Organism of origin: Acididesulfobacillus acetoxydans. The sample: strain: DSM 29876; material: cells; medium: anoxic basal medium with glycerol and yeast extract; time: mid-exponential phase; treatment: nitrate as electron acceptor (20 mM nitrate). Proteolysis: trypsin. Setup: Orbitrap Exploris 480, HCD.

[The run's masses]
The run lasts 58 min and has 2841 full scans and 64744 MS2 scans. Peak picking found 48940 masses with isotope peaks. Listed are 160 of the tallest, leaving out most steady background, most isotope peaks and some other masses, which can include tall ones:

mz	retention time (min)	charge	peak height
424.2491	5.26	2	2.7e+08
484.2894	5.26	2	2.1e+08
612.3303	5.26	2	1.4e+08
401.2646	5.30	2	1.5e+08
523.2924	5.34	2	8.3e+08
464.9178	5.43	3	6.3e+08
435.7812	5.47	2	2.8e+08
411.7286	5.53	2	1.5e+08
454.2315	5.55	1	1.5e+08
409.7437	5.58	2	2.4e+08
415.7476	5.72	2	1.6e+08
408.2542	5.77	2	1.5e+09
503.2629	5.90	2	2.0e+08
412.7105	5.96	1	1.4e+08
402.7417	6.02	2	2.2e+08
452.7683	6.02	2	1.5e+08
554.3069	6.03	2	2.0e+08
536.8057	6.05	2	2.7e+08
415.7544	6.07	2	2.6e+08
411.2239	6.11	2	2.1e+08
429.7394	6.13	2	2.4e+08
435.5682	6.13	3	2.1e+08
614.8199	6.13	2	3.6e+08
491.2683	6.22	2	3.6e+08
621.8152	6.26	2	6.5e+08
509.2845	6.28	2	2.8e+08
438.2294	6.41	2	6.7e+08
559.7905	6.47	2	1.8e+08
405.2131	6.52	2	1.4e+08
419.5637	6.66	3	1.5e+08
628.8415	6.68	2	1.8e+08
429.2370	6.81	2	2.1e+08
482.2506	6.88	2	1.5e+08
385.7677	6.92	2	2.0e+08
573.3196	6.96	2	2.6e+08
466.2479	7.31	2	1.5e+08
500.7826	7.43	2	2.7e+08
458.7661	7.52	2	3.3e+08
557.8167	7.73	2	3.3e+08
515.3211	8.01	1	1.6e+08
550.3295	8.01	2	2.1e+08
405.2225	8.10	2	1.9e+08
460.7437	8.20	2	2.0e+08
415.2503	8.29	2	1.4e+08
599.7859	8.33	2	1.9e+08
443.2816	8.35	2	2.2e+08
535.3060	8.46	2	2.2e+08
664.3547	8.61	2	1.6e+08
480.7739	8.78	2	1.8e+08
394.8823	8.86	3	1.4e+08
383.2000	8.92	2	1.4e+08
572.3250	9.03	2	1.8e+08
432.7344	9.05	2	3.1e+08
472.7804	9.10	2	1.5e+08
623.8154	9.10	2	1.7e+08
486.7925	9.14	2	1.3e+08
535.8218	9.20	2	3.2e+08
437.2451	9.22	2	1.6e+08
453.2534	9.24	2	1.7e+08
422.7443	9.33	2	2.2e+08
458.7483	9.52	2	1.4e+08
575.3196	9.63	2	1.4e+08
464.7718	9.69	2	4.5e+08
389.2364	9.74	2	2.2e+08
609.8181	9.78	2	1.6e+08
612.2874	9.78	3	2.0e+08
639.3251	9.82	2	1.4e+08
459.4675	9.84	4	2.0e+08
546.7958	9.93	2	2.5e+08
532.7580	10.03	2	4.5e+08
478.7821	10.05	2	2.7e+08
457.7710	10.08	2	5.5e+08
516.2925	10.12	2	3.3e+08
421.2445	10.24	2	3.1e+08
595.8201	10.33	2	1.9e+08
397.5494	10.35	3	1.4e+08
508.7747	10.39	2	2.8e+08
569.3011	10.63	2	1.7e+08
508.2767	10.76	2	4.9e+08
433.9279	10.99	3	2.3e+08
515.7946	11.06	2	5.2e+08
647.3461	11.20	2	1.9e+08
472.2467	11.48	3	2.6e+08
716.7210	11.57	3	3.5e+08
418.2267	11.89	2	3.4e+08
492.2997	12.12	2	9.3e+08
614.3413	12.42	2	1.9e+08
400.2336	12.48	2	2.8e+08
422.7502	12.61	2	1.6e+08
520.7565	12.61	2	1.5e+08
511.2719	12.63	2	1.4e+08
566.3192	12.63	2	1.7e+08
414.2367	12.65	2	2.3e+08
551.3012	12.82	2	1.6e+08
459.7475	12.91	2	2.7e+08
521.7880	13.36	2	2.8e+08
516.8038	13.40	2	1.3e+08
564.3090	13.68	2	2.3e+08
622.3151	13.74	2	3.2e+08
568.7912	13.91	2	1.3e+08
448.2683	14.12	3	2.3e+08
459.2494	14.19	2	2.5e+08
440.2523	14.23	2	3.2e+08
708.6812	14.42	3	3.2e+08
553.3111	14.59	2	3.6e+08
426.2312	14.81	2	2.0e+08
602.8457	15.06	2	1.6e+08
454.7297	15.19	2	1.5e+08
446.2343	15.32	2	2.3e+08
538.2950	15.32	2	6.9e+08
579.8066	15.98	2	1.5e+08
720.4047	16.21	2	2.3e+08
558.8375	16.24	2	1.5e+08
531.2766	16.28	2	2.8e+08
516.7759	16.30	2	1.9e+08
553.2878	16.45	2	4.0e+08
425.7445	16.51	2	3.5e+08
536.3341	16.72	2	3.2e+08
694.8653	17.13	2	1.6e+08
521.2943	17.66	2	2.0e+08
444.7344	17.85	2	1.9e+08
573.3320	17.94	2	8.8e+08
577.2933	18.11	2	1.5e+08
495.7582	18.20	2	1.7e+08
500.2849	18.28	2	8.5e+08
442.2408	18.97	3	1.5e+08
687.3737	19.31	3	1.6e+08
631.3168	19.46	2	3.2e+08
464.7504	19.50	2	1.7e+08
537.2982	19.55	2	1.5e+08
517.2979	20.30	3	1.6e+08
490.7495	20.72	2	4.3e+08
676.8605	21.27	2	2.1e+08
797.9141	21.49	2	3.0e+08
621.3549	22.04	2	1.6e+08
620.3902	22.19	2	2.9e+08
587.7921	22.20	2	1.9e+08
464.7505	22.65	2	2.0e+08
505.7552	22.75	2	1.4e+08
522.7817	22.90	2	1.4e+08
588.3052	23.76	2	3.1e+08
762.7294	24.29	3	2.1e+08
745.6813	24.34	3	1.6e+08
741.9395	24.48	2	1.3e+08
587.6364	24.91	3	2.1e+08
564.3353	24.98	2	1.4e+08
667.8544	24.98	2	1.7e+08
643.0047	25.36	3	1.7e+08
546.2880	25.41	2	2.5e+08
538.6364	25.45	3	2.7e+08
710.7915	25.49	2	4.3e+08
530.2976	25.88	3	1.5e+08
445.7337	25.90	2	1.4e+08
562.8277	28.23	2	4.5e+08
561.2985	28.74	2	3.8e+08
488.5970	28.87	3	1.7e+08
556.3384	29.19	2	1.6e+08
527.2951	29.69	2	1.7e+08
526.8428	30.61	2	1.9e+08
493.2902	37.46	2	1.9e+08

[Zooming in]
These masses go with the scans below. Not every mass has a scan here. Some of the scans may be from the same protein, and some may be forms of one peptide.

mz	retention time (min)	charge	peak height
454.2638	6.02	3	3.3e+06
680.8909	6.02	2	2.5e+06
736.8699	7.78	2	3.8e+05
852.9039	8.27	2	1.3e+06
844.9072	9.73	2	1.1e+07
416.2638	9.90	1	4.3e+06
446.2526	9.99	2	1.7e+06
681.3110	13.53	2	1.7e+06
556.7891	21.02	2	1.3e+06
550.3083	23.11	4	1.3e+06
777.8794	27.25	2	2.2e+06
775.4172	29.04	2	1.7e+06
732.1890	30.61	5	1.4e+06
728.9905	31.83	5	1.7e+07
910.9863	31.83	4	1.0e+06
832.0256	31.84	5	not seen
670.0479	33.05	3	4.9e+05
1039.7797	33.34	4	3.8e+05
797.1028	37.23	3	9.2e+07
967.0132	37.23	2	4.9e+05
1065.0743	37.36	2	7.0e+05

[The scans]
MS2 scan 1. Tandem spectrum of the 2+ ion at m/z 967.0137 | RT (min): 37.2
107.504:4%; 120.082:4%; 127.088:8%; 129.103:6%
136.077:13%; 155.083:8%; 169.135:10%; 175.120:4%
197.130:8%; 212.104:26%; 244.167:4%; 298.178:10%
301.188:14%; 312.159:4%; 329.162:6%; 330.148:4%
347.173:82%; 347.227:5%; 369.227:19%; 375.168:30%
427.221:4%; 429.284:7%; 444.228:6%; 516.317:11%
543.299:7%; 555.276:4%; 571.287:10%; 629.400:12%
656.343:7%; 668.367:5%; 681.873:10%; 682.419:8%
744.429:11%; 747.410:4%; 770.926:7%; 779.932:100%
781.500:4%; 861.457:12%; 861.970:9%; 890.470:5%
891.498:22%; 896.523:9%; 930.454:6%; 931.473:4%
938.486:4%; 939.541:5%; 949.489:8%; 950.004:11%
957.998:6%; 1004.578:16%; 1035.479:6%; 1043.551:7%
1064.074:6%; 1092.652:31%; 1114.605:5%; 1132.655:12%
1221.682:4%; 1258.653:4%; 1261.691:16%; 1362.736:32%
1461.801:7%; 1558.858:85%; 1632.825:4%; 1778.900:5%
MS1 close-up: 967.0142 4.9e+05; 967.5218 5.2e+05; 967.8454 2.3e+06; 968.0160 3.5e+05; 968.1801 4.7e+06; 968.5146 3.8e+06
Peptide candidates: {"GPGYPVTEQLFDISKGPK": "very strong, 99%"}
Peak labels: 779.932 (y14++), 1558.858 (y14), 347.173 (a4), 1362.736 (y12), 375.168 (b4), 212.104 (b3), 891.498 (y8), 1261.691 (y11), 1004.578 (y9), 301.188 (y3), 136.077 (imm(Y)), 629.400 (y6), 861.457 (y15++), 1132.655 (y10), 744.429 (y7), 516.317 (y5), 298.178 (internal PVT), 681.873 (y12++), 571.287 (b6), 169.135 (internal PV-CO), 127.088 (a2), 197.130 (internal PV), 155.083 (b2), 429.284 (y4), 543.299 (a6), 1461.801 (y13), 770.926 (y14-H2O++), 957.998 (precursor-H2O++), 129.103 (y1-H2O), 668.367 (internal PVTEQL), 427.221 (internal PVTE), 244.167 (y2), 120.082 (imm(F)), 1632.825 (b15), 938.486 (y17++)

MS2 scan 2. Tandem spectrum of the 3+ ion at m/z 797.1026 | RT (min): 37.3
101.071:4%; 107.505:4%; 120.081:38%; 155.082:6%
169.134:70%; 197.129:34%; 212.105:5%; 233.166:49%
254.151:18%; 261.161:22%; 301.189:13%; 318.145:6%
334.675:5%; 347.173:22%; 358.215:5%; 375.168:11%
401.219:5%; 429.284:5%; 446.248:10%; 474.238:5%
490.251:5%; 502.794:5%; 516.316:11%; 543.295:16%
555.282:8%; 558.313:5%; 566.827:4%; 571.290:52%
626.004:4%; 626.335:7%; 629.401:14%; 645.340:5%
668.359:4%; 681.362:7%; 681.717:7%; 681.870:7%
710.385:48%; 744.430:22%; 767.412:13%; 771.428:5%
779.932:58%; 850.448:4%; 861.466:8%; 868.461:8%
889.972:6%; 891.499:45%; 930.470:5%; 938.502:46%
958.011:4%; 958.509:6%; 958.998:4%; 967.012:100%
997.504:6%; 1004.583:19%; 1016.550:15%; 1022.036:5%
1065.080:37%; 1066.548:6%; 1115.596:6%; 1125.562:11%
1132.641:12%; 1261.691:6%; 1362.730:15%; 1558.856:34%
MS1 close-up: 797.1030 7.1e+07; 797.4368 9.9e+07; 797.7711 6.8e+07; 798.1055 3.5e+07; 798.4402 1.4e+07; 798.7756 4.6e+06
Relative to scan 1, the neutral mass is about 456.27 Da heavier. The two peak together, so the shorter may have broken off the longer in the ion source. Recurring here: scan 1's y10, y11, y12, y12++, y14, y14++, y15++ and y17++.
Peptide candidates: {"FLPVGPGYPVTEQLFDISKGPK": "very strong, 99%"}
Peak labels: 967.012 (y18++), 169.134 (internal PV-CO), 779.932 (y14++), 571.290 (internal PVGPGY), 233.166 (a2), 710.385 (y20+++), 938.502 (y17++), 891.499 (y8), 120.081 (imm(F)), 1065.080 (y20++), 1558.856 (y14), 197.129 (internal PV), 261.161 (b2), 744.430 (y7), 1004.583 (y9), 254.151 (internal PVG), 1016.550 (y19++), 1362.730 (y12), 629.401 (y6), 301.189 (y3), 1132.641 (y10), 516.316 (y5), 375.168 (internal GPGY), 446.248 (y8++), 555.282 (internal PVTEQ), 861.466 (y15++), 681.870 (y12++), 1261.691 (y11), 889.972 (y16++), 318.145 (internal PGY), 958.509 (y18-H2O++ isotope), 155.082 (internal GP), 429.284 (y4), 212.105 (internal GPG), 558.313 (y10-NH3++), 358.215 (b3), 502.794 (y9++), 101.071 (imm(Q)), 958.011 (y18-H2O++), 566.827 (y10++)

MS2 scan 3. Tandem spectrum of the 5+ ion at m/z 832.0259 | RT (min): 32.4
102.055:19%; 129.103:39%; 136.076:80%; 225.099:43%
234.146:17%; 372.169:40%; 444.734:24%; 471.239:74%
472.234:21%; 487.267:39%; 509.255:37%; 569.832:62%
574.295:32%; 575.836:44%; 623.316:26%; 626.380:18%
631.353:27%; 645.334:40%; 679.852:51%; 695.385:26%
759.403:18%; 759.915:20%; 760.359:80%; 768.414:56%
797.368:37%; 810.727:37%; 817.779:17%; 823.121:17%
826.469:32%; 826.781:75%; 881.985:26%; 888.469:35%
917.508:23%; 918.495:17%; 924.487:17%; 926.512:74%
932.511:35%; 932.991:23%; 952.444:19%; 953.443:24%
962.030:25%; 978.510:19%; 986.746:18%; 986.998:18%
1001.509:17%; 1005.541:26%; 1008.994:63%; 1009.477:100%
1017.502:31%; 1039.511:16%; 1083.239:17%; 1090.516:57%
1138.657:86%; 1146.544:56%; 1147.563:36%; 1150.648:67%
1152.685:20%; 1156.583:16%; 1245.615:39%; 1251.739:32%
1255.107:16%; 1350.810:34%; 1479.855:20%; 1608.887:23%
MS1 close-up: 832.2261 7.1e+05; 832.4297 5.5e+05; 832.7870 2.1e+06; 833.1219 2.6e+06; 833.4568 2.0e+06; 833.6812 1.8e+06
Peptide candidates: {"SHFVPDNIEVNQGDHVDLYLTNIEQQPNITHGLAISK": "strong, 90%"}
Peak labels: 136.076 (imm(Y)), 471.239 (b4), 1150.648 (y11), 1008.994 (b18++), 1090.516 (b19++), 768.414 (y14++), 575.836 (y11++), 225.099 (b2), 372.169 (b3), 1245.615 (b22-H2O++), 129.103 (y1-H2O), 797.368 (b7), 932.511 (y17++), 826.469 (y8), 631.353 (y12-NH3++), 695.385 (y13-NH3++), 881.985 (y16++), 759.915 (y14-NH3++), 952.444 (b17++), 102.055 (imm(E)), 759.403 (y14-H2O++), 234.146 (y2), 823.121 (y22+++), 1039.511 (b9)
Apparently also in the isolation window: IIRDGEILLDIVEEKDASPSQR, 3+, precursor 832.79. Ions: 487.267 (y4), 574.295 (y5), 645.334 (y6), 760.359 (y7), 1017.502 (y9), 1138.657 (b10), 1146.544 (y10), 1251.739 (b11), 1350.810 (b12), 1479.855 (b13), 1608.887 (b14)

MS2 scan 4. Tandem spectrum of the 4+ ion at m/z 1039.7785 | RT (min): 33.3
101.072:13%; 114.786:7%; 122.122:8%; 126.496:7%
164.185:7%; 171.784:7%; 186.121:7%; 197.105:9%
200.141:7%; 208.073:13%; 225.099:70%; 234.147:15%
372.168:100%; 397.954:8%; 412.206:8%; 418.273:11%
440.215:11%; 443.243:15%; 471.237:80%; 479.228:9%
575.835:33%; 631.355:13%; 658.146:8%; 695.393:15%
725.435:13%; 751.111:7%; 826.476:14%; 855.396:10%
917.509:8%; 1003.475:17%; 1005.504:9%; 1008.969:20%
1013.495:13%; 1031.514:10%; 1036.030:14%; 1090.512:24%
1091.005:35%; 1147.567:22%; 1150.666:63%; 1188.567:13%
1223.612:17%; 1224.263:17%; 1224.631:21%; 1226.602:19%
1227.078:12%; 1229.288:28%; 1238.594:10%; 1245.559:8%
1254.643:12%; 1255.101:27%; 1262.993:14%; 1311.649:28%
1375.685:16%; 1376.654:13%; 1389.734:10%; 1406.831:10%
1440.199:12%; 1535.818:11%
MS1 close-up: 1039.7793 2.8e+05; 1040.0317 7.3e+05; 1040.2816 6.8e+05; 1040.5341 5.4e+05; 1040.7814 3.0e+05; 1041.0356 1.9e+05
Same neutral mass as scan 3, in a different charge state. The peaks in common include scan 3's b2, b3, b4, b19++, y2, y8, y11 and y11++.
Peptide candidates: {"SHFVPDNIEVNQGDHVDLYLTNIEQQPNITHGLAISK": "strong, 90%"}
Peak labels: 372.168 (b3), 471.237 (b4), 225.099 (b2), 1150.666 (y11), 1091.005 (b19++ isotope), 575.835 (y11++), 1229.288 (y33+++), 1090.512 (b19++), 1008.969 (b18++), 234.147 (y2), 443.243 (a4), 826.476 (y8), 631.355 (y12-NH3++), 725.435 (y7), 101.072 (imm(Q)), 1188.567 (b21-H2O++), 1535.818 (y14), 440.215 (internal PDNI), 418.273 (y4), 1389.734 (y13-NH3), 197.105 (a2)

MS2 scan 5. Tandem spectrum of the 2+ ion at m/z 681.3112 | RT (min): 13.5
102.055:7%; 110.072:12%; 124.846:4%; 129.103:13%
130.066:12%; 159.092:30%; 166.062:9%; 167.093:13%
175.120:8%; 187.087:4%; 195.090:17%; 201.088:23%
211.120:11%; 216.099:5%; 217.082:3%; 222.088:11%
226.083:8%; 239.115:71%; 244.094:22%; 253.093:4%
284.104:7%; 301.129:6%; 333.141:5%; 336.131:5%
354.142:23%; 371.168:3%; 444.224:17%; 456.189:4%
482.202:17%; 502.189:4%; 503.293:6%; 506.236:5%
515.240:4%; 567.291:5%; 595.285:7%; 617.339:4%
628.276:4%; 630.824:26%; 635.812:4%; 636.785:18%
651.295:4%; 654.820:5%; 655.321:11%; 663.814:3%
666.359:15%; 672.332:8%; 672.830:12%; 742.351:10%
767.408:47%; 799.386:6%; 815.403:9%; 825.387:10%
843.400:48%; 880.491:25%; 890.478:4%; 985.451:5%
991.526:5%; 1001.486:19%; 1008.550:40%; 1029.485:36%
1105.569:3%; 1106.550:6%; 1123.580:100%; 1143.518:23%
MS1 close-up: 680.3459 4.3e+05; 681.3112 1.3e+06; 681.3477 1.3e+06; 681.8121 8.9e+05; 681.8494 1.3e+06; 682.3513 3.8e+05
Peptide candidates: {"DTARPNSTWNEA": "very strong, 99%"}
Peak labels: 843.400 (b8), 1029.485 (b9), 159.092 (imm(W)), 201.088 (y2-H2O), 1143.518 (b10), 1001.486 (a9), 636.785 (b11++), 444.224 (b4), 655.321 (b6), 742.351 (b7), 825.387 (b8-H2O), 815.403 (a8), 102.055 (imm(E)), 506.236 (b9-H2O++), 333.141 (y3), 628.276 (b11-NH3++), 502.189 (y4-NH3), 515.240 (b9++), 217.082 (b2)

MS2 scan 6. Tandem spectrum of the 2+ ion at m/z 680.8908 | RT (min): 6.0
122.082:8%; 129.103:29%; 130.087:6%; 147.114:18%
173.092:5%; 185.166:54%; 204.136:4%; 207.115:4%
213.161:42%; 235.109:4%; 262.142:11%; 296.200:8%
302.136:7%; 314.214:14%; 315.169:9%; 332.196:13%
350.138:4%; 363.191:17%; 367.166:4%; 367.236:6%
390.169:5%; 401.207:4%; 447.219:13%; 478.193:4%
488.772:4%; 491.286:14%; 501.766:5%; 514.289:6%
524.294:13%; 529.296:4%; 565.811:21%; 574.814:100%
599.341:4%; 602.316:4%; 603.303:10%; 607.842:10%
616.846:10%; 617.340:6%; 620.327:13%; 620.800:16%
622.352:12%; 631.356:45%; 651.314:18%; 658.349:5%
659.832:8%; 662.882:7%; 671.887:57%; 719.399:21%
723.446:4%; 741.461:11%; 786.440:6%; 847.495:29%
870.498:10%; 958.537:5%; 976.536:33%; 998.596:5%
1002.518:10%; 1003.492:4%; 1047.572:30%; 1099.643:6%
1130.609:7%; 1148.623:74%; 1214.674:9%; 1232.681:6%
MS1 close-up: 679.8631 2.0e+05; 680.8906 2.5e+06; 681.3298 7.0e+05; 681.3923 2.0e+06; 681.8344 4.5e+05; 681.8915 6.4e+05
Peptide candidates: {"VLTAEKVEKTDK": "very strong, 99%"}
Peak labels: 574.814 (y10++), 1148.623 (y10), 671.887 (precursor-H2O++), 185.166 (a2), 631.356 (y11++), 213.161 (b2), 976.536 (y8), 1047.572 (y9), 129.103 (y1-H2O), 847.495 (y7), 719.399 (y6), 565.811 (y10-H2O++), 147.114 (y1), 363.191 (y3), 491.286 (y4), 314.214 (b3), 524.294 (y9++), 620.327 (y5), 622.352 (y11-H2O++), 741.461 (b7), 262.142 (y2), 603.303 (y5-NH3), 607.842 (b11++), 870.498 (b8), 1214.674 (b11), 296.200 (b3-H2O), 1130.609 (y10-H2O), 302.136 (internal TAE), 514.289 (b5), 367.236 (b4-H2O), 1099.643 (b10), 130.087 (y1-NH3), 173.092 (internal TA), 998.596 (b9), 488.772 (y8++), 602.316 (y5-H2O), 723.446 (b7-H2O)

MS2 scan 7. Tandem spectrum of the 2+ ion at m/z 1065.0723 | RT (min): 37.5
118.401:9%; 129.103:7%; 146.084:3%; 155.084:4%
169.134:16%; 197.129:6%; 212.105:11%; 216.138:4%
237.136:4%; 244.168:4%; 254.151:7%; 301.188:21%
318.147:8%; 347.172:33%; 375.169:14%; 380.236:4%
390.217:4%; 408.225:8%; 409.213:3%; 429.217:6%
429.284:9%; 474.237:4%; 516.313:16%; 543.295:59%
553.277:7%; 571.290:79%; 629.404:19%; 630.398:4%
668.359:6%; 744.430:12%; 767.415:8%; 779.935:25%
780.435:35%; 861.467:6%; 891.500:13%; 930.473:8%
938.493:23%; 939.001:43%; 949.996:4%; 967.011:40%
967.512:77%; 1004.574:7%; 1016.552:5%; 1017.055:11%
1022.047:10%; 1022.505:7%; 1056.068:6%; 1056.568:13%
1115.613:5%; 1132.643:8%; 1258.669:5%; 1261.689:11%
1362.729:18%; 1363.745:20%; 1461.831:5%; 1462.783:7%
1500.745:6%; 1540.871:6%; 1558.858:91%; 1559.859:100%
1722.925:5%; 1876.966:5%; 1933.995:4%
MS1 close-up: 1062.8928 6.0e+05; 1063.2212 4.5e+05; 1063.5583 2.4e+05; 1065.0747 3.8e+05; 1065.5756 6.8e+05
Relative to scan 1, this peptide measures about 196.12 Da heavier. Shared peaks include scan 1's y9, y10, y11, y12, y14, y14++, y15++ and y17++. Shifted by that mass: scan 1's b3 to 408.225 (b5 here), b4 to 571.290 (b6 here), b6 to 767.415 (b8 here).
Peptide candidates: {"PVGPGYPVTEQLFDISKGPK": "very strong, 99%"}
Peak labels: 1559.859 (y14 isotope), 1558.858 (y14), 571.290 (b6), 967.512 (y18++ isotope), 543.295 (a6), 939.001 (y17++ isotope), 967.011 (y18++), 780.435 (y14++ isotope), 779.935 (y14++), 938.493 (y17++), 301.188 (y3), 629.404 (y6), 1362.729 (y12), 516.313 (y5), 169.134 (a2), 375.169 (internal GPGY), 891.500 (y8), 1056.568 (precursor-NH3++), 744.430 (y7), 1261.689 (y11), 212.105 (internal GPG), 1017.055 (y19++ isotope), 429.284 (y4), 767.415 (b8), 318.147 (internal PGY), 408.225 (b5), 1132.643 (y10), 553.277 (b6-H2O), 254.151 (b3), 129.103 (y1-H2O), 1004.574 (y9), 197.129 (b2), 1056.068 (precursor-H2O++), 861.467 (y15++), 1500.745 (b14), 1016.552 (y19++), 1115.613 (y10-NH3), 155.084 (internal GP), 390.217 (b5-H2O), 244.168 (y2)

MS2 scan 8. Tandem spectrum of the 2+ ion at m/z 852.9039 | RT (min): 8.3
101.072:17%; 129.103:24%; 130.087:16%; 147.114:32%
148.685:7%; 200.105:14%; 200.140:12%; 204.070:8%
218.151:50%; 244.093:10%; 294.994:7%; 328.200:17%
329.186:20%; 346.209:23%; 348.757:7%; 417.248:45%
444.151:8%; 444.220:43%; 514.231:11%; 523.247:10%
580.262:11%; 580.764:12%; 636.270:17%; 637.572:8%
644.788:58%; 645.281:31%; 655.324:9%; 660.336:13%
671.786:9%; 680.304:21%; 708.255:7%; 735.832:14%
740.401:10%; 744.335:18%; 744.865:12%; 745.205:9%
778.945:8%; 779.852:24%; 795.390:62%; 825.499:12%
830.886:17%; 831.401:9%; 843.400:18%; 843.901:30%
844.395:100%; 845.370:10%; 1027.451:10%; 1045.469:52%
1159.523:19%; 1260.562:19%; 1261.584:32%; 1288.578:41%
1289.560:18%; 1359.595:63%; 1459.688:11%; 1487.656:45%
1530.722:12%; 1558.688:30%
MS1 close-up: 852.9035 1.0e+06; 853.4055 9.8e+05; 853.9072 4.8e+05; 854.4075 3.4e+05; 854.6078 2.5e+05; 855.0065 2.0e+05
Relative to scan 5, the neutral mass is about 343.19 Da heavier. The peaks in common include that scan's b4, b6 and b8.
Peptide candidates: {"DTARPNSTW[+15.9949]NEAQAK": "strong, 90%"}
Peak labels: 844.395 (precursor-NH3++), 1359.595 (b12), 795.390 (y14++), 644.788 (b11++), 1045.469 (b9), 218.151 (y2), 1487.656 (b13), 417.248 (y4), 444.220 (b4), 1288.578 (b11), 1261.584 (y11), 147.114 (y1), 843.901 (precursor-H2O++), 1558.688 (b14), 129.103 (y1-H2O), 779.852 (b14++), 346.209 (y3), 680.304 (b12++), 329.186 (y3-NH3), 1260.562 (a11), 1159.523 (b10), 843.400 (b8), 744.335 (b13++), 101.072 (imm(Q)), 328.200 (y3-H2O), 636.270 (b11-NH3++), 130.087 (y1-NH3), 200.105 (internal AQ), 735.832 (b13-NH3++), 660.336 (y6), 744.865 (y13++), 580.764 (b10++ isotope), 200.140 (y2-H2O), 580.262 (b10++), 514.231 (b9-H2O++), 845.370 (y7-NH3), 523.247 (b9++), 244.093 (internal NE), 1027.451 (b9-H2O), 655.324 (b6), 671.786 (b12-NH3++)

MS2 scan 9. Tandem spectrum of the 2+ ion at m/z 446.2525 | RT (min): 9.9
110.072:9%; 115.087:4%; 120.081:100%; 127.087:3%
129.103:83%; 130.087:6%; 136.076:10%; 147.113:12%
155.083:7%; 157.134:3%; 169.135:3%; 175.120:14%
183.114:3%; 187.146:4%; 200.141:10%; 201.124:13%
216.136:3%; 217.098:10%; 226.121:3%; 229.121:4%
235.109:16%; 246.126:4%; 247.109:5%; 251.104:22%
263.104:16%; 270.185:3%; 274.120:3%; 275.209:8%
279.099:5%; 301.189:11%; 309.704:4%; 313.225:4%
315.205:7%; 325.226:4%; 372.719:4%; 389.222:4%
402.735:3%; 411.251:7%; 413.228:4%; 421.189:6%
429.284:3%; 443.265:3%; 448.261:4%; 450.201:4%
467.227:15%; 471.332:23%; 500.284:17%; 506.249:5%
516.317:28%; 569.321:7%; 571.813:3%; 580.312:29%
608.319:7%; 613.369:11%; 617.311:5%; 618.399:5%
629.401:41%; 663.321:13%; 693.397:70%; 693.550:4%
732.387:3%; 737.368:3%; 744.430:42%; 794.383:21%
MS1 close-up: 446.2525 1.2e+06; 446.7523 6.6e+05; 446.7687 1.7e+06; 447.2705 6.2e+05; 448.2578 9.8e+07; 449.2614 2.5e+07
Against scan 1, this peptide measures about 1041.52 Da lighter. The peaks in common include that scan's y3, y4, y5, y6 and y7.
Peptide candidates: {"FDISKGPK": "very strong, 99%"}
Peak labels: 120.081 (imm(F)), 129.103 (y1-H2O), 744.430 (y7), 629.401 (y6), 516.317 (y5), 263.104 (b2), 235.109 (a2), 147.113 (y1), 301.189 (y3), 315.205 (y6++), 130.087 (y1-NH3), 372.719 (y7++), 429.284 (y4)

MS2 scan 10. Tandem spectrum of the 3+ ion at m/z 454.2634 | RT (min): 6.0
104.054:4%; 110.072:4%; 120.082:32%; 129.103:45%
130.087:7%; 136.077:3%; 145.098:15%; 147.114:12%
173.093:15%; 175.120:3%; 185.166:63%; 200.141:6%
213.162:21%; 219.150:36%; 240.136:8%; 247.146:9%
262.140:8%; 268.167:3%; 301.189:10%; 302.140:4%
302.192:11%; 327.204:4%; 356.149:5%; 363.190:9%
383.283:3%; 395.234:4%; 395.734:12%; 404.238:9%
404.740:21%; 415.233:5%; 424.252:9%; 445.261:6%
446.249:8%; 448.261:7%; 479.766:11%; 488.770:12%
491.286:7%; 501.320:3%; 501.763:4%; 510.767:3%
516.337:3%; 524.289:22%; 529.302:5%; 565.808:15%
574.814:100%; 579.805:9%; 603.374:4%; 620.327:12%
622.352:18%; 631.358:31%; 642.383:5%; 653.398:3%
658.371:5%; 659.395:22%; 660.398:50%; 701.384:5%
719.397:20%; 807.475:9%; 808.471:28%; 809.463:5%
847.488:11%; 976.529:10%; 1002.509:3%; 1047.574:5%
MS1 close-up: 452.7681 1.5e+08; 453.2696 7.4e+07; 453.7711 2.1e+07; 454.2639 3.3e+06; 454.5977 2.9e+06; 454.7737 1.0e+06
The same neutral mass as scan 6, at another charge and at about the same time. Shared peaks include that scan's y6, y7, y8, y8++, y9, y9++, y10++ and y11++.
Peptide candidates: {"VLTAEKVEKTDK": "very strong, 99%"}
Peak labels: 574.814 (y10++), 185.166 (a2), 129.103 (y1-H2O), 631.358 (y11++), 524.289 (y9++), 213.162 (b2), 719.397 (y6), 622.352 (y11-H2O++), 173.093 (y3-H2O++), 565.808 (y10-H2O++), 620.327 (y5), 147.114 (y1), 488.770 (y8++), 847.488 (y7), 479.766 (y8-H2O++), 976.529 (y8), 363.190 (y3), 424.252 (y7++), 262.140 (y2), 130.087 (y1-NH3), 491.286 (y4), 448.261 (precursor-H2O+++), 642.383 (b6), 1047.574 (y9), 701.384 (y6-H2O)

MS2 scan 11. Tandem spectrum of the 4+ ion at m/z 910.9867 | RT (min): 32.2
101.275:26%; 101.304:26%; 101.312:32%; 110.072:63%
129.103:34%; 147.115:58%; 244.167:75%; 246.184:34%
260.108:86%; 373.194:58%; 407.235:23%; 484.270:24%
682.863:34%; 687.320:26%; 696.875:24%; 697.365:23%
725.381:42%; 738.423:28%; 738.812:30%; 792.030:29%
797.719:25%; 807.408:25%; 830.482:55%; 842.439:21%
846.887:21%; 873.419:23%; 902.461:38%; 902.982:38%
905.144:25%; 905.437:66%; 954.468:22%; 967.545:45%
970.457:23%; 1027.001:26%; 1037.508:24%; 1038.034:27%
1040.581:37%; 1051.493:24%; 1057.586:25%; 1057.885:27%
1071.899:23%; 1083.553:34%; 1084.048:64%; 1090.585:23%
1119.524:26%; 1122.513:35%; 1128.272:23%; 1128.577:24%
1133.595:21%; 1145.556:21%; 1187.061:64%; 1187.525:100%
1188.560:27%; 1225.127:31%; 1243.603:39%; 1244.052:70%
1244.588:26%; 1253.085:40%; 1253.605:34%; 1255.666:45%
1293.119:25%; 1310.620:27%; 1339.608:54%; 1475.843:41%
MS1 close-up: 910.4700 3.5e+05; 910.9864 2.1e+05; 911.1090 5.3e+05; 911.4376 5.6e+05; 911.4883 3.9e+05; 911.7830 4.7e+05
Peptide candidates: {"MQLVNEAPSDREPHYATIIPANLIHPLNVYPK": "strong, 90%"}
Peak labels: 260.108 (b2), 244.167 (y2), 1084.048 (b19++ isotope), 110.072 (imm(H)), 373.194 (b3), 147.115 (y1), 830.482 (y7), 967.545 (y8), 1475.843 (y13), 129.103 (y1-H2O), 1083.553 (b19++), 738.423 (y13++), 1027.001 (b18++), 484.270 (y8++), 970.457 (b9), 407.235 (y3)

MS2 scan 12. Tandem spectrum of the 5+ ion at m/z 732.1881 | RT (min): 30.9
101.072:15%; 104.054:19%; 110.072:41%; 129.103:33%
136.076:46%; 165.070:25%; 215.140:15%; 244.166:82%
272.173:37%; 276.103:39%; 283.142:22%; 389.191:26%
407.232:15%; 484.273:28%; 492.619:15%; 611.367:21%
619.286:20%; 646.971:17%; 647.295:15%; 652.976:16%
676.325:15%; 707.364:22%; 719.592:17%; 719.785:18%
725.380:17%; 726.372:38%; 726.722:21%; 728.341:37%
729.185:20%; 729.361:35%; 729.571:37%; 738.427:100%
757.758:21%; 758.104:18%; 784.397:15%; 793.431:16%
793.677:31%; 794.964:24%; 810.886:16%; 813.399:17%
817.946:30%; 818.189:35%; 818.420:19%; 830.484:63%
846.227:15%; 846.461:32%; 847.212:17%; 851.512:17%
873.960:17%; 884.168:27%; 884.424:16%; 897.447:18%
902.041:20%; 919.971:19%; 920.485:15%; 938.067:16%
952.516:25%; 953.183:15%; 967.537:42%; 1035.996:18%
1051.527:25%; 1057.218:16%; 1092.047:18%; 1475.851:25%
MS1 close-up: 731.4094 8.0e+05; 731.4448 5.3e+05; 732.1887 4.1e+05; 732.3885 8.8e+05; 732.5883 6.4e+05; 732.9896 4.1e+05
Against scan 11, the neutral mass is about 15.99 Da heavier. Recurring here: that scan's y2, y3, y7, y8, y8++, y13 and y13++. Moved by the same mass: scan 11's b2 to 276.103, b3 to 389.191.
Peptide candidates: {"M[+15.9949]QLVNEAPSDREPHYATIIPANLIHPLNVYPK": "strong, 90%"}
Peak labels: 738.427 (y13++), 244.166 (y2), 830.484 (y7), 136.076 (imm(Y)), 967.537 (y8), 110.072 (imm(H)), 276.103 (b2), 129.103 (y1-H2O), 484.273 (y8++), 389.191 (b3), 952.516 (y25+++), 1475.851 (y13), 794.964 (y14++), 283.142 (internal PAN), 757.758 (y20+++), 902.041 (y16++), 104.054 (imm(M)), 897.447 (b24+++), 851.512 (y15++), 810.886 (b14++), 1057.218 (y28+++), 101.072 (imm(Q)), 407.232 (y3), 492.619 (y13+++), 215.140 (internal TI)

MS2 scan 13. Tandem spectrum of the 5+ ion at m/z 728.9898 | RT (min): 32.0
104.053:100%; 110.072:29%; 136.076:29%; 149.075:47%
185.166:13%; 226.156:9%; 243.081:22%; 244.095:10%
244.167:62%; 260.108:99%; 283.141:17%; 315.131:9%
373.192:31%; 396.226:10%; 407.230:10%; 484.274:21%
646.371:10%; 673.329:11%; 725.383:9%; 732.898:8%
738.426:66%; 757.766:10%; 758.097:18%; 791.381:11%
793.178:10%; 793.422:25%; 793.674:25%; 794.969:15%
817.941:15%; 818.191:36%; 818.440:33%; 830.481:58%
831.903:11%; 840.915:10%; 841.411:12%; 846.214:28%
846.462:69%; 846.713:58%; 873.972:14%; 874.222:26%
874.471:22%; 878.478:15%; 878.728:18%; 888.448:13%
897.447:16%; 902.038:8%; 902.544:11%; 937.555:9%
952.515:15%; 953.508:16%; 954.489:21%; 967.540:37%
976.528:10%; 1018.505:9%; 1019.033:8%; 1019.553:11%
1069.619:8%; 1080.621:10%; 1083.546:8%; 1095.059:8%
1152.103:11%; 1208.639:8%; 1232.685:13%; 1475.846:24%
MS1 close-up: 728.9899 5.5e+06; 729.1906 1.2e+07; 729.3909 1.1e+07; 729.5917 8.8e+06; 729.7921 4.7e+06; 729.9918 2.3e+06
The same neutral mass as scan 11, in a different charge state and at about the same time. The peaks in common include scan 11's b19++, y2, y3, y7, y8, y8++, y13 and y13++.
Peptide candidates: {"MQLVNEAPSDREPHYATIIPANLIHPLNVYPK": "strong, 90%"}
Peak labels: 104.053 (imm(M)), 260.108 (b2), 738.426 (y13++), 244.167 (y2), 830.481 (y7), 967.540 (y8), 373.192 (b3), 110.072 (imm(H)), 136.076 (imm(Y)), 1475.846 (y13), 243.081 (b2-NH3), 484.274 (y8++), 758.097 (y20+++ isotope), 283.141 (internal PAN), 794.969 (y14++), 952.515 (y25+++), 902.544 (y16++ isotope), 757.766 (y20+++), 244.095 (internal NE), 407.230 (y3), 1080.621 (y9), 646.371 (internal PANLIH), 396.226 (internal IPAN), 226.156 (y2-H2O), 725.383 (precursor-H2O^5), 937.555 (y17++), 315.131 (internal NEA), 902.038 (y16++), 1083.546 (b19++)

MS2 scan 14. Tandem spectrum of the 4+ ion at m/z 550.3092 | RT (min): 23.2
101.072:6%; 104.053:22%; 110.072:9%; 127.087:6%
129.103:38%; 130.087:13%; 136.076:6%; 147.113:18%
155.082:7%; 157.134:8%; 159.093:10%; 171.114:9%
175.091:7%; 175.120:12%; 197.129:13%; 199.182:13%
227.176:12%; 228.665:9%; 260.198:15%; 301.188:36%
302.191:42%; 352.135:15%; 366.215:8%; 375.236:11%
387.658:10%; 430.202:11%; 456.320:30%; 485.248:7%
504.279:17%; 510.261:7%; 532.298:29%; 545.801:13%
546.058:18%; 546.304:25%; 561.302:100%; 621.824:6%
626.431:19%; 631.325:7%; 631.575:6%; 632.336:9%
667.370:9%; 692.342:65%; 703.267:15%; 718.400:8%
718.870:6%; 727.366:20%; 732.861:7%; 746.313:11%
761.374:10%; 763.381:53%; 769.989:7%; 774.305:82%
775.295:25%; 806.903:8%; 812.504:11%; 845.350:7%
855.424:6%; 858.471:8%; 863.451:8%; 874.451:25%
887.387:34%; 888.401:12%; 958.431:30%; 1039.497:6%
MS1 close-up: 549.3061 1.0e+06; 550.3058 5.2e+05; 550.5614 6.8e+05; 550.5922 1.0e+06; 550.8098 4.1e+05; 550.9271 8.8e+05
Peptide candidates: {"QAIAHKDYEKTTWGLPVIK": "strong, 90%"}
Peak labels: 129.103 (y1-H2O), 456.320 (y4), 546.304 (precursor-NH3++++ isotope), 626.431 (y6), 546.058 (precursor-NH3++++), 147.113 (y1), 260.198 (y2), 545.801 (precursor-H2O++++), 130.087 (y1-NH3), 812.504 (y7), 159.093 (imm(W)), 110.072 (imm(H)), 228.665 (y4++), 806.903 (b14-NH3++), 366.215 (b4-H2O), 101.072 (a1), 1039.497 (b9-NH3), 136.076 (imm(Y))

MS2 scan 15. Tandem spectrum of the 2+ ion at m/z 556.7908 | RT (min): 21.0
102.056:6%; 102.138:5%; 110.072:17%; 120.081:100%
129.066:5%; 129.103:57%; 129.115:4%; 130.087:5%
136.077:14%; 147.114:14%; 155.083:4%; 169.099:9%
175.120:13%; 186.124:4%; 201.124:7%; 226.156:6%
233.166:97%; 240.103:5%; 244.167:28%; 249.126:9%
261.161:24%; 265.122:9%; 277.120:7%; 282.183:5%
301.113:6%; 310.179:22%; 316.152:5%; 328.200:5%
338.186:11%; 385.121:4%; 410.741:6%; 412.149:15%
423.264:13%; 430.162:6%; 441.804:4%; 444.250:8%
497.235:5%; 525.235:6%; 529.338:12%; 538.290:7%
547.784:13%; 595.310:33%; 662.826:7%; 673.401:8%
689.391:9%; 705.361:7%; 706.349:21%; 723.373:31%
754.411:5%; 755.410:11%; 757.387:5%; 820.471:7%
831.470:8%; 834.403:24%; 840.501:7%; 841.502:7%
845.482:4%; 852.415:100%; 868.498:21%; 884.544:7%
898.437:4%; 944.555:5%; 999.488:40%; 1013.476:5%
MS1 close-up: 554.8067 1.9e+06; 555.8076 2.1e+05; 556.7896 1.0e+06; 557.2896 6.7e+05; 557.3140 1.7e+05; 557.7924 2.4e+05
Peptide candidates: {"LFEQGDIYK": "very strong, 99%"}
Peak labels: 852.415 (y7), 120.081 (imm(F)), 233.166 (a2), 129.103 (y1-H2O), 999.488 (y8), 595.310 (y5), 723.373 (y6), 261.161 (b2), 834.403 (y7-H2O), 310.179 (y2), 706.349 (y6-NH3), 136.077 (imm(Y)), 147.114 (y1), 547.784 (precursor-H2O++), 423.264 (y3), 249.126 (internal FE-CO), 277.120 (internal FE), 705.361 (y6-H2O), 538.290 (y4), 102.056 (imm(E)), 430.162 (internal EQGD), 301.113 (internal QGD), 130.087 (y1-NH3)

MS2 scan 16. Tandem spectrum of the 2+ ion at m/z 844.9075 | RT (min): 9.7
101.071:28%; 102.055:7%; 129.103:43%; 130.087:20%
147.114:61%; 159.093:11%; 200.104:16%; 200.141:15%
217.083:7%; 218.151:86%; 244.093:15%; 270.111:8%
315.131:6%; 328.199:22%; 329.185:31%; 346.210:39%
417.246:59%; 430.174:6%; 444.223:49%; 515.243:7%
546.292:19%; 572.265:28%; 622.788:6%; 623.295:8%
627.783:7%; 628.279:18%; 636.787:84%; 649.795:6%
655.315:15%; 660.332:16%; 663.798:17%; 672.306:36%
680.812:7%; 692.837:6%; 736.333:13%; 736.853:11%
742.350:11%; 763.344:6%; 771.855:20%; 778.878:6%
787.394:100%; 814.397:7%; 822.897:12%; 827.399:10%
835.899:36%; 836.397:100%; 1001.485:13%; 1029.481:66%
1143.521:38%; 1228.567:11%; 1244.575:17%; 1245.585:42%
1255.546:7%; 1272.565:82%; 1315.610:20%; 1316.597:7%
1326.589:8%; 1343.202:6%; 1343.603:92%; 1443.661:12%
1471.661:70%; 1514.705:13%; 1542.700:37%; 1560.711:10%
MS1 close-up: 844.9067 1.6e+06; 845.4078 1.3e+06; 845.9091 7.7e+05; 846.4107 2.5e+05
Relative to scan 8, the neutral mass is about 15.99 Da lighter. Shared peaks include scan 8's b4, b6, y1, y2, y3, y4 and y6. Shifted by that mass, divided by the ion's charge: that scan's b9 to 1029.481, b9++ to 515.243, b10 to 1143.521, b10++ to 572.265, b11 to 1272.565.
Peptide candidates: {"DTARPNSTWNEAQAK": "very strong, 99%"}
Peak labels: 787.394 (y14++), 836.397 (precursor-NH3++), 1343.603 (b12), 218.151 (y2), 636.787 (b11++), 1272.565 (b11), 1471.661 (b13), 1029.481 (b9), 147.114 (y1), 417.246 (y4), 444.223 (b4), 129.103 (y1-H2O), 1245.585 (y11), 346.210 (y3), 1143.521 (b10), 1542.700 (b14), 835.899 (precursor-H2O++), 672.306 (b12++), 329.185 (y3-NH3), 572.265 (b10++), 101.071 (imm(Q)), 328.199 (y3-H2O), 771.855 (b14++), 130.087 (y1-NH3), 1315.610 (a12), 546.292 (y5), 628.279 (b11-NH3++), 1244.575 (a11), 663.798 (b12-NH3++), 200.104 (internal AQ), 660.332 (y6), 200.141 (y2-H2O), 655.315 (b6), 244.093 (internal NE), 1514.705 (a14), 1001.485 (a9), 736.333 (b13++), 1443.661 (a13), 159.093 (imm(W)), 1228.567 (y11-NH3), 742.350 (b7), 1326.589 (b12-NH3), 623.295 (y11++), 270.111 (b3-H2O), 1255.546 (b11-NH3), 627.783 (b11-H2O++), 217.083 (b2), 102.055 (imm(E)), 515.243 (b9++), 778.878 (y14-NH3++), 692.837 (y12-NH3++), 315.131 (internal NEA), 763.344 (b14-NH3++), 430.174 (internal WNE)

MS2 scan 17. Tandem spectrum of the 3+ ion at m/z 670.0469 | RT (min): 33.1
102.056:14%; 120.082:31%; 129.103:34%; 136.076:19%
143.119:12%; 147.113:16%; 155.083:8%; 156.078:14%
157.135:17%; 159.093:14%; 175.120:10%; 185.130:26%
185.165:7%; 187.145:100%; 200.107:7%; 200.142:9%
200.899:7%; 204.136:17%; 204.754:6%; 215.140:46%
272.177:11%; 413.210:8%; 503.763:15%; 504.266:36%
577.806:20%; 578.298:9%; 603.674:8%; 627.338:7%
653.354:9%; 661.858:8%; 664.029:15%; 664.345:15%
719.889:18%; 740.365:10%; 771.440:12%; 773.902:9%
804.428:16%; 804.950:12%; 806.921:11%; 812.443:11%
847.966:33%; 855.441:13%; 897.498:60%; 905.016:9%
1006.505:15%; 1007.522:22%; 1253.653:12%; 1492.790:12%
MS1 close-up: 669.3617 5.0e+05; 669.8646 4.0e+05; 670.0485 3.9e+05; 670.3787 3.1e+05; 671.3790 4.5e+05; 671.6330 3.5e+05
Peptide candidates: {"TIVSGIALYYRPEELVGK": "strong, 90%"}
Peak labels: 187.145 (a2), 897.498 (y16++), 215.140 (b2), 129.103 (y1-H2O), 847.966 (y15++), 185.130 (internal IA), 136.076 (imm(Y)), 157.135 (internal IA-CO), 204.136 (y2), 147.113 (y1), 664.029 (precursor-H2O+++), 102.056 (imm(E)), 1253.653 (y10), 771.440 (y7), 627.338 (y10++)

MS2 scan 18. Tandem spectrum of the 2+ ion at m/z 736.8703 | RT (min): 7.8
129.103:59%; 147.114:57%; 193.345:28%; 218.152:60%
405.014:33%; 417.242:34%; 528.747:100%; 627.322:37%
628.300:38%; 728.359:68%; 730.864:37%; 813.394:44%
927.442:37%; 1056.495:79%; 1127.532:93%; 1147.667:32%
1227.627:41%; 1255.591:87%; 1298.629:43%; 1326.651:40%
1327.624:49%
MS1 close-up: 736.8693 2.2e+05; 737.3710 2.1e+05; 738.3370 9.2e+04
Compared with scan 16, this peptide measures about 216.07 Da lighter. Shared peaks include that scan's y1 and y2. Moved by the same mass, divided by the ion's charge: that scan's b10 to 927.442 (b8 here), b11 to 1056.495 (b9 here), b11++ to 528.747 (b9++ here), b12 to 1127.532 (b10 here), b13 to 1255.591 (b11 here).
Peptide candidates: {"ARPNSTWNEAQAK": "very strong, 99%"}
Peak labels: 528.747 (b9++), 1127.532 (b10), 1255.591 (b11), 1056.495 (b9), 728.359 (precursor-NH3++), 218.152 (y2), 129.103 (y1-H2O), 147.114 (y1), 628.300 (b11++), 627.322 (b6), 927.442 (b8)

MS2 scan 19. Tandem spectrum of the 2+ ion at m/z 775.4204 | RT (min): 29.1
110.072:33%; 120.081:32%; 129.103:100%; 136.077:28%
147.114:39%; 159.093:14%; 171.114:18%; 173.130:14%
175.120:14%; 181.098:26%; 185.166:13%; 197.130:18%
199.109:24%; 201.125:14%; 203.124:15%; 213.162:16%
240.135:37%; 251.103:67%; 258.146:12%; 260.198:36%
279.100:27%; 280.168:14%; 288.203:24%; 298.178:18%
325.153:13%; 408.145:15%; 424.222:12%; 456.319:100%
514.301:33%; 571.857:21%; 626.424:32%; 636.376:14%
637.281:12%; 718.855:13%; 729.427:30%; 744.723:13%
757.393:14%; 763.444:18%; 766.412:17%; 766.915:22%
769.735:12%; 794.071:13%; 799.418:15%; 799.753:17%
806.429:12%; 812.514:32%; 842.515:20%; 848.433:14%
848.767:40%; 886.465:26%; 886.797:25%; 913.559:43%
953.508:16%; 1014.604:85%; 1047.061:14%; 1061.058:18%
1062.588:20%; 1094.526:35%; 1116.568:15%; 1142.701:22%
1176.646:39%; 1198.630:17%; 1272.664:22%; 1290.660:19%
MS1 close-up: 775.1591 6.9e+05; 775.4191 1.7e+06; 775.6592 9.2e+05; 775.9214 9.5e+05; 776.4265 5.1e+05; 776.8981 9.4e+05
Relative to scan 14, the neutral mass is about 648.38 Da lighter. The peaks in common include that scan's y1, y2, y4, y6 and y7.
Peptide candidates: {"DYEKTTWGLPVIK": "very strong, 99%"}
Peak labels: 456.319 (y4), 129.103 (y1-H2O), 1014.604 (y9), 251.103 (a2), 913.559 (y8), 147.114 (y1), 240.135 (internal EK-H2O), 260.198 (y2), 1094.526 (b9), 626.424 (y6), 812.514 (y7), 136.077 (imm(Y)), 279.100 (b2), 766.915 (precursor-NH3++), 1142.701 (y10), 571.857 (y10++), 1290.660 (b11), 197.130 (internal PV), 171.114 (internal GL), 766.412 (precursor-H2O++), 213.162 (internal VI), 408.145 (b3), 636.376 (y11++), 159.093 (imm(W)), 185.166 (internal VI-CO), 637.281 (b5), 258.146 (internal EK)
Apparently also in the isolation window: GSPTVLFFQSGHEVGQHLNGYISKPEIR, 4+, precursor 775.16. Ions: 175.120 (y1), 288.203 (y2), 514.301 (y4), 729.427 (y6), 842.515 (y7), 1176.646 (y10)

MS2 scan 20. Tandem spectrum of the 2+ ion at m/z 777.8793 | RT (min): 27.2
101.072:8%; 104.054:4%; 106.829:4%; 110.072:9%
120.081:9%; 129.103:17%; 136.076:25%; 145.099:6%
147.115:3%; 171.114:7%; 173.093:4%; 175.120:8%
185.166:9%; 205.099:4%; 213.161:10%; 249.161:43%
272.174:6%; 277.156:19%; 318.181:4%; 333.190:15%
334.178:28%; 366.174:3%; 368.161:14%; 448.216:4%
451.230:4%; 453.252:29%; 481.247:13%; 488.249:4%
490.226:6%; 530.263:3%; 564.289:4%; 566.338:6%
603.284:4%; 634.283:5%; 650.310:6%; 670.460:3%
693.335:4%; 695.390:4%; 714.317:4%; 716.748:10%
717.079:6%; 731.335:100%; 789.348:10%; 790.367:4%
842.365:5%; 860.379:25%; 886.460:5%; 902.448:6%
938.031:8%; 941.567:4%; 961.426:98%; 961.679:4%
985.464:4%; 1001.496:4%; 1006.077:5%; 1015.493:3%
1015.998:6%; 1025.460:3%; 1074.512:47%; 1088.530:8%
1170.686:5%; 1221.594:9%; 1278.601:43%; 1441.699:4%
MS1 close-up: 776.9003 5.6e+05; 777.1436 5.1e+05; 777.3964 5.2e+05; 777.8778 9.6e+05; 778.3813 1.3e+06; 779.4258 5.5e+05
Peptide candidates: {"LYGFITEPGEDGTR": "very strong, 99%"}
Peak labels: 731.335 (y7), 961.426 (y9), 1074.512 (y10), 1278.601 (y12), 249.161 (a2), 453.252 (a4), 334.178 (b3), 860.379 (y8), 136.076 (imm(Y)), 277.156 (b2), 333.190 (y3), 368.161 (internal YGF), 481.247 (b4), 120.081 (imm(F)), 175.120 (y1), 634.283 (y6), 842.365 (y8-H2O), 318.181 (internal GFI), 448.216 (y4), 205.099 (internal GF), 366.174 (y7++)

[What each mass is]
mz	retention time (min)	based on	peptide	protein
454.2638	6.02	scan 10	VLTAEKVEKTDK	metG
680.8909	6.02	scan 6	VLTAEKVEKTDK	metG
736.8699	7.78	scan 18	ARPNSTWNEAQAK	Cytochrome-c oxidase (A0A8S0WEF1)
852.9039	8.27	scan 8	DTARPNSTW[+15.9949]NEAQAK	Cytochrome-c oxidase (A0A8S0WEF1)
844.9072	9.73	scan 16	DTARPNSTWNEAQAK	Cytochrome-c oxidase (A0A8S0WEF1)
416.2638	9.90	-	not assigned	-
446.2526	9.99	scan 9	FDISKGPK	Cytochrome-c oxidase (A0A8S0WEF1)
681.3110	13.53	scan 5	DTARPNSTWNEA	Cytochrome-c oxidase (A0A8S0WEF1)
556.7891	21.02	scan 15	LFEQGDIYK	metG
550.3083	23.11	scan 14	QAIAHKDYEKTTWGLPVIK	Cytochrome-c oxidase (A0A8S0WEF1)
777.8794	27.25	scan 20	LYGFITEPGEDGTR	Uncharacterized protein (A0A8S0W776)
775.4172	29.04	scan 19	DYEKTTWGLPVIK	Cytochrome-c oxidase (A0A8S0WEF1)
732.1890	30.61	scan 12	M[+15.9949]QLVNEAPSDREPHYATIIPANLIHPLNVYPK	Cytochrome-c oxidase (A0A8S0WEF1)
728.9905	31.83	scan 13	MQLVNEAPSDREPHYATIIPANLIHPLNVYPK	Cytochrome-c oxidase (A0A8S0WEF1)
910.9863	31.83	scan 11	MQLVNEAPSDREPHYATIIPANLIHPLNVYPK	Cytochrome-c oxidase (A0A8S0WEF1)
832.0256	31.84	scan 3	SHFVPDNIEVNQGDHVDLYLTNIEQQPNITHGLAISK	Cytochrome-c oxidase (A0A8S0WEF1)
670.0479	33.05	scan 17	TIVSGIALYYRPEELVGK	metG
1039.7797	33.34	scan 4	SHFVPDNIEVNQGDHVDLYLTNIEQQPNITHGLAISK	Cytochrome-c oxidase (A0A8S0WEF1)
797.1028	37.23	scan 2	FLPVGPGYPVTEQLFDISKGPK	Cytochrome-c oxidase (A0A8S0WEF1)
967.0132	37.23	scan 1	GPGYPVTEQLFDISKGPK	Cytochrome-c oxidase (A0A8S0WEF1)
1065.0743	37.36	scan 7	PVGPGYPVTEQLFDISKGPK	Cytochrome-c oxidase (A0A8S0WEF1)

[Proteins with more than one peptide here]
- Scans 1, 2, 3, 4, 5, 7, 8, 9, 11, 12, 13, 14, 16, 18 and 19: 11 peptides of Cytochrome-c oxidase (DEACI_0711, A0A8S0WEF1). These scans cover residues 353-371, 456-524 and 541-577 of its 627 residues.
- Scans 6, 10, 15 and 17: 3 peptides of Methionine--tRNA ligase (metG, A0A8S0WVU4). These scans cover residues 140-148, 620-631 and 645-662 of its 709 residues.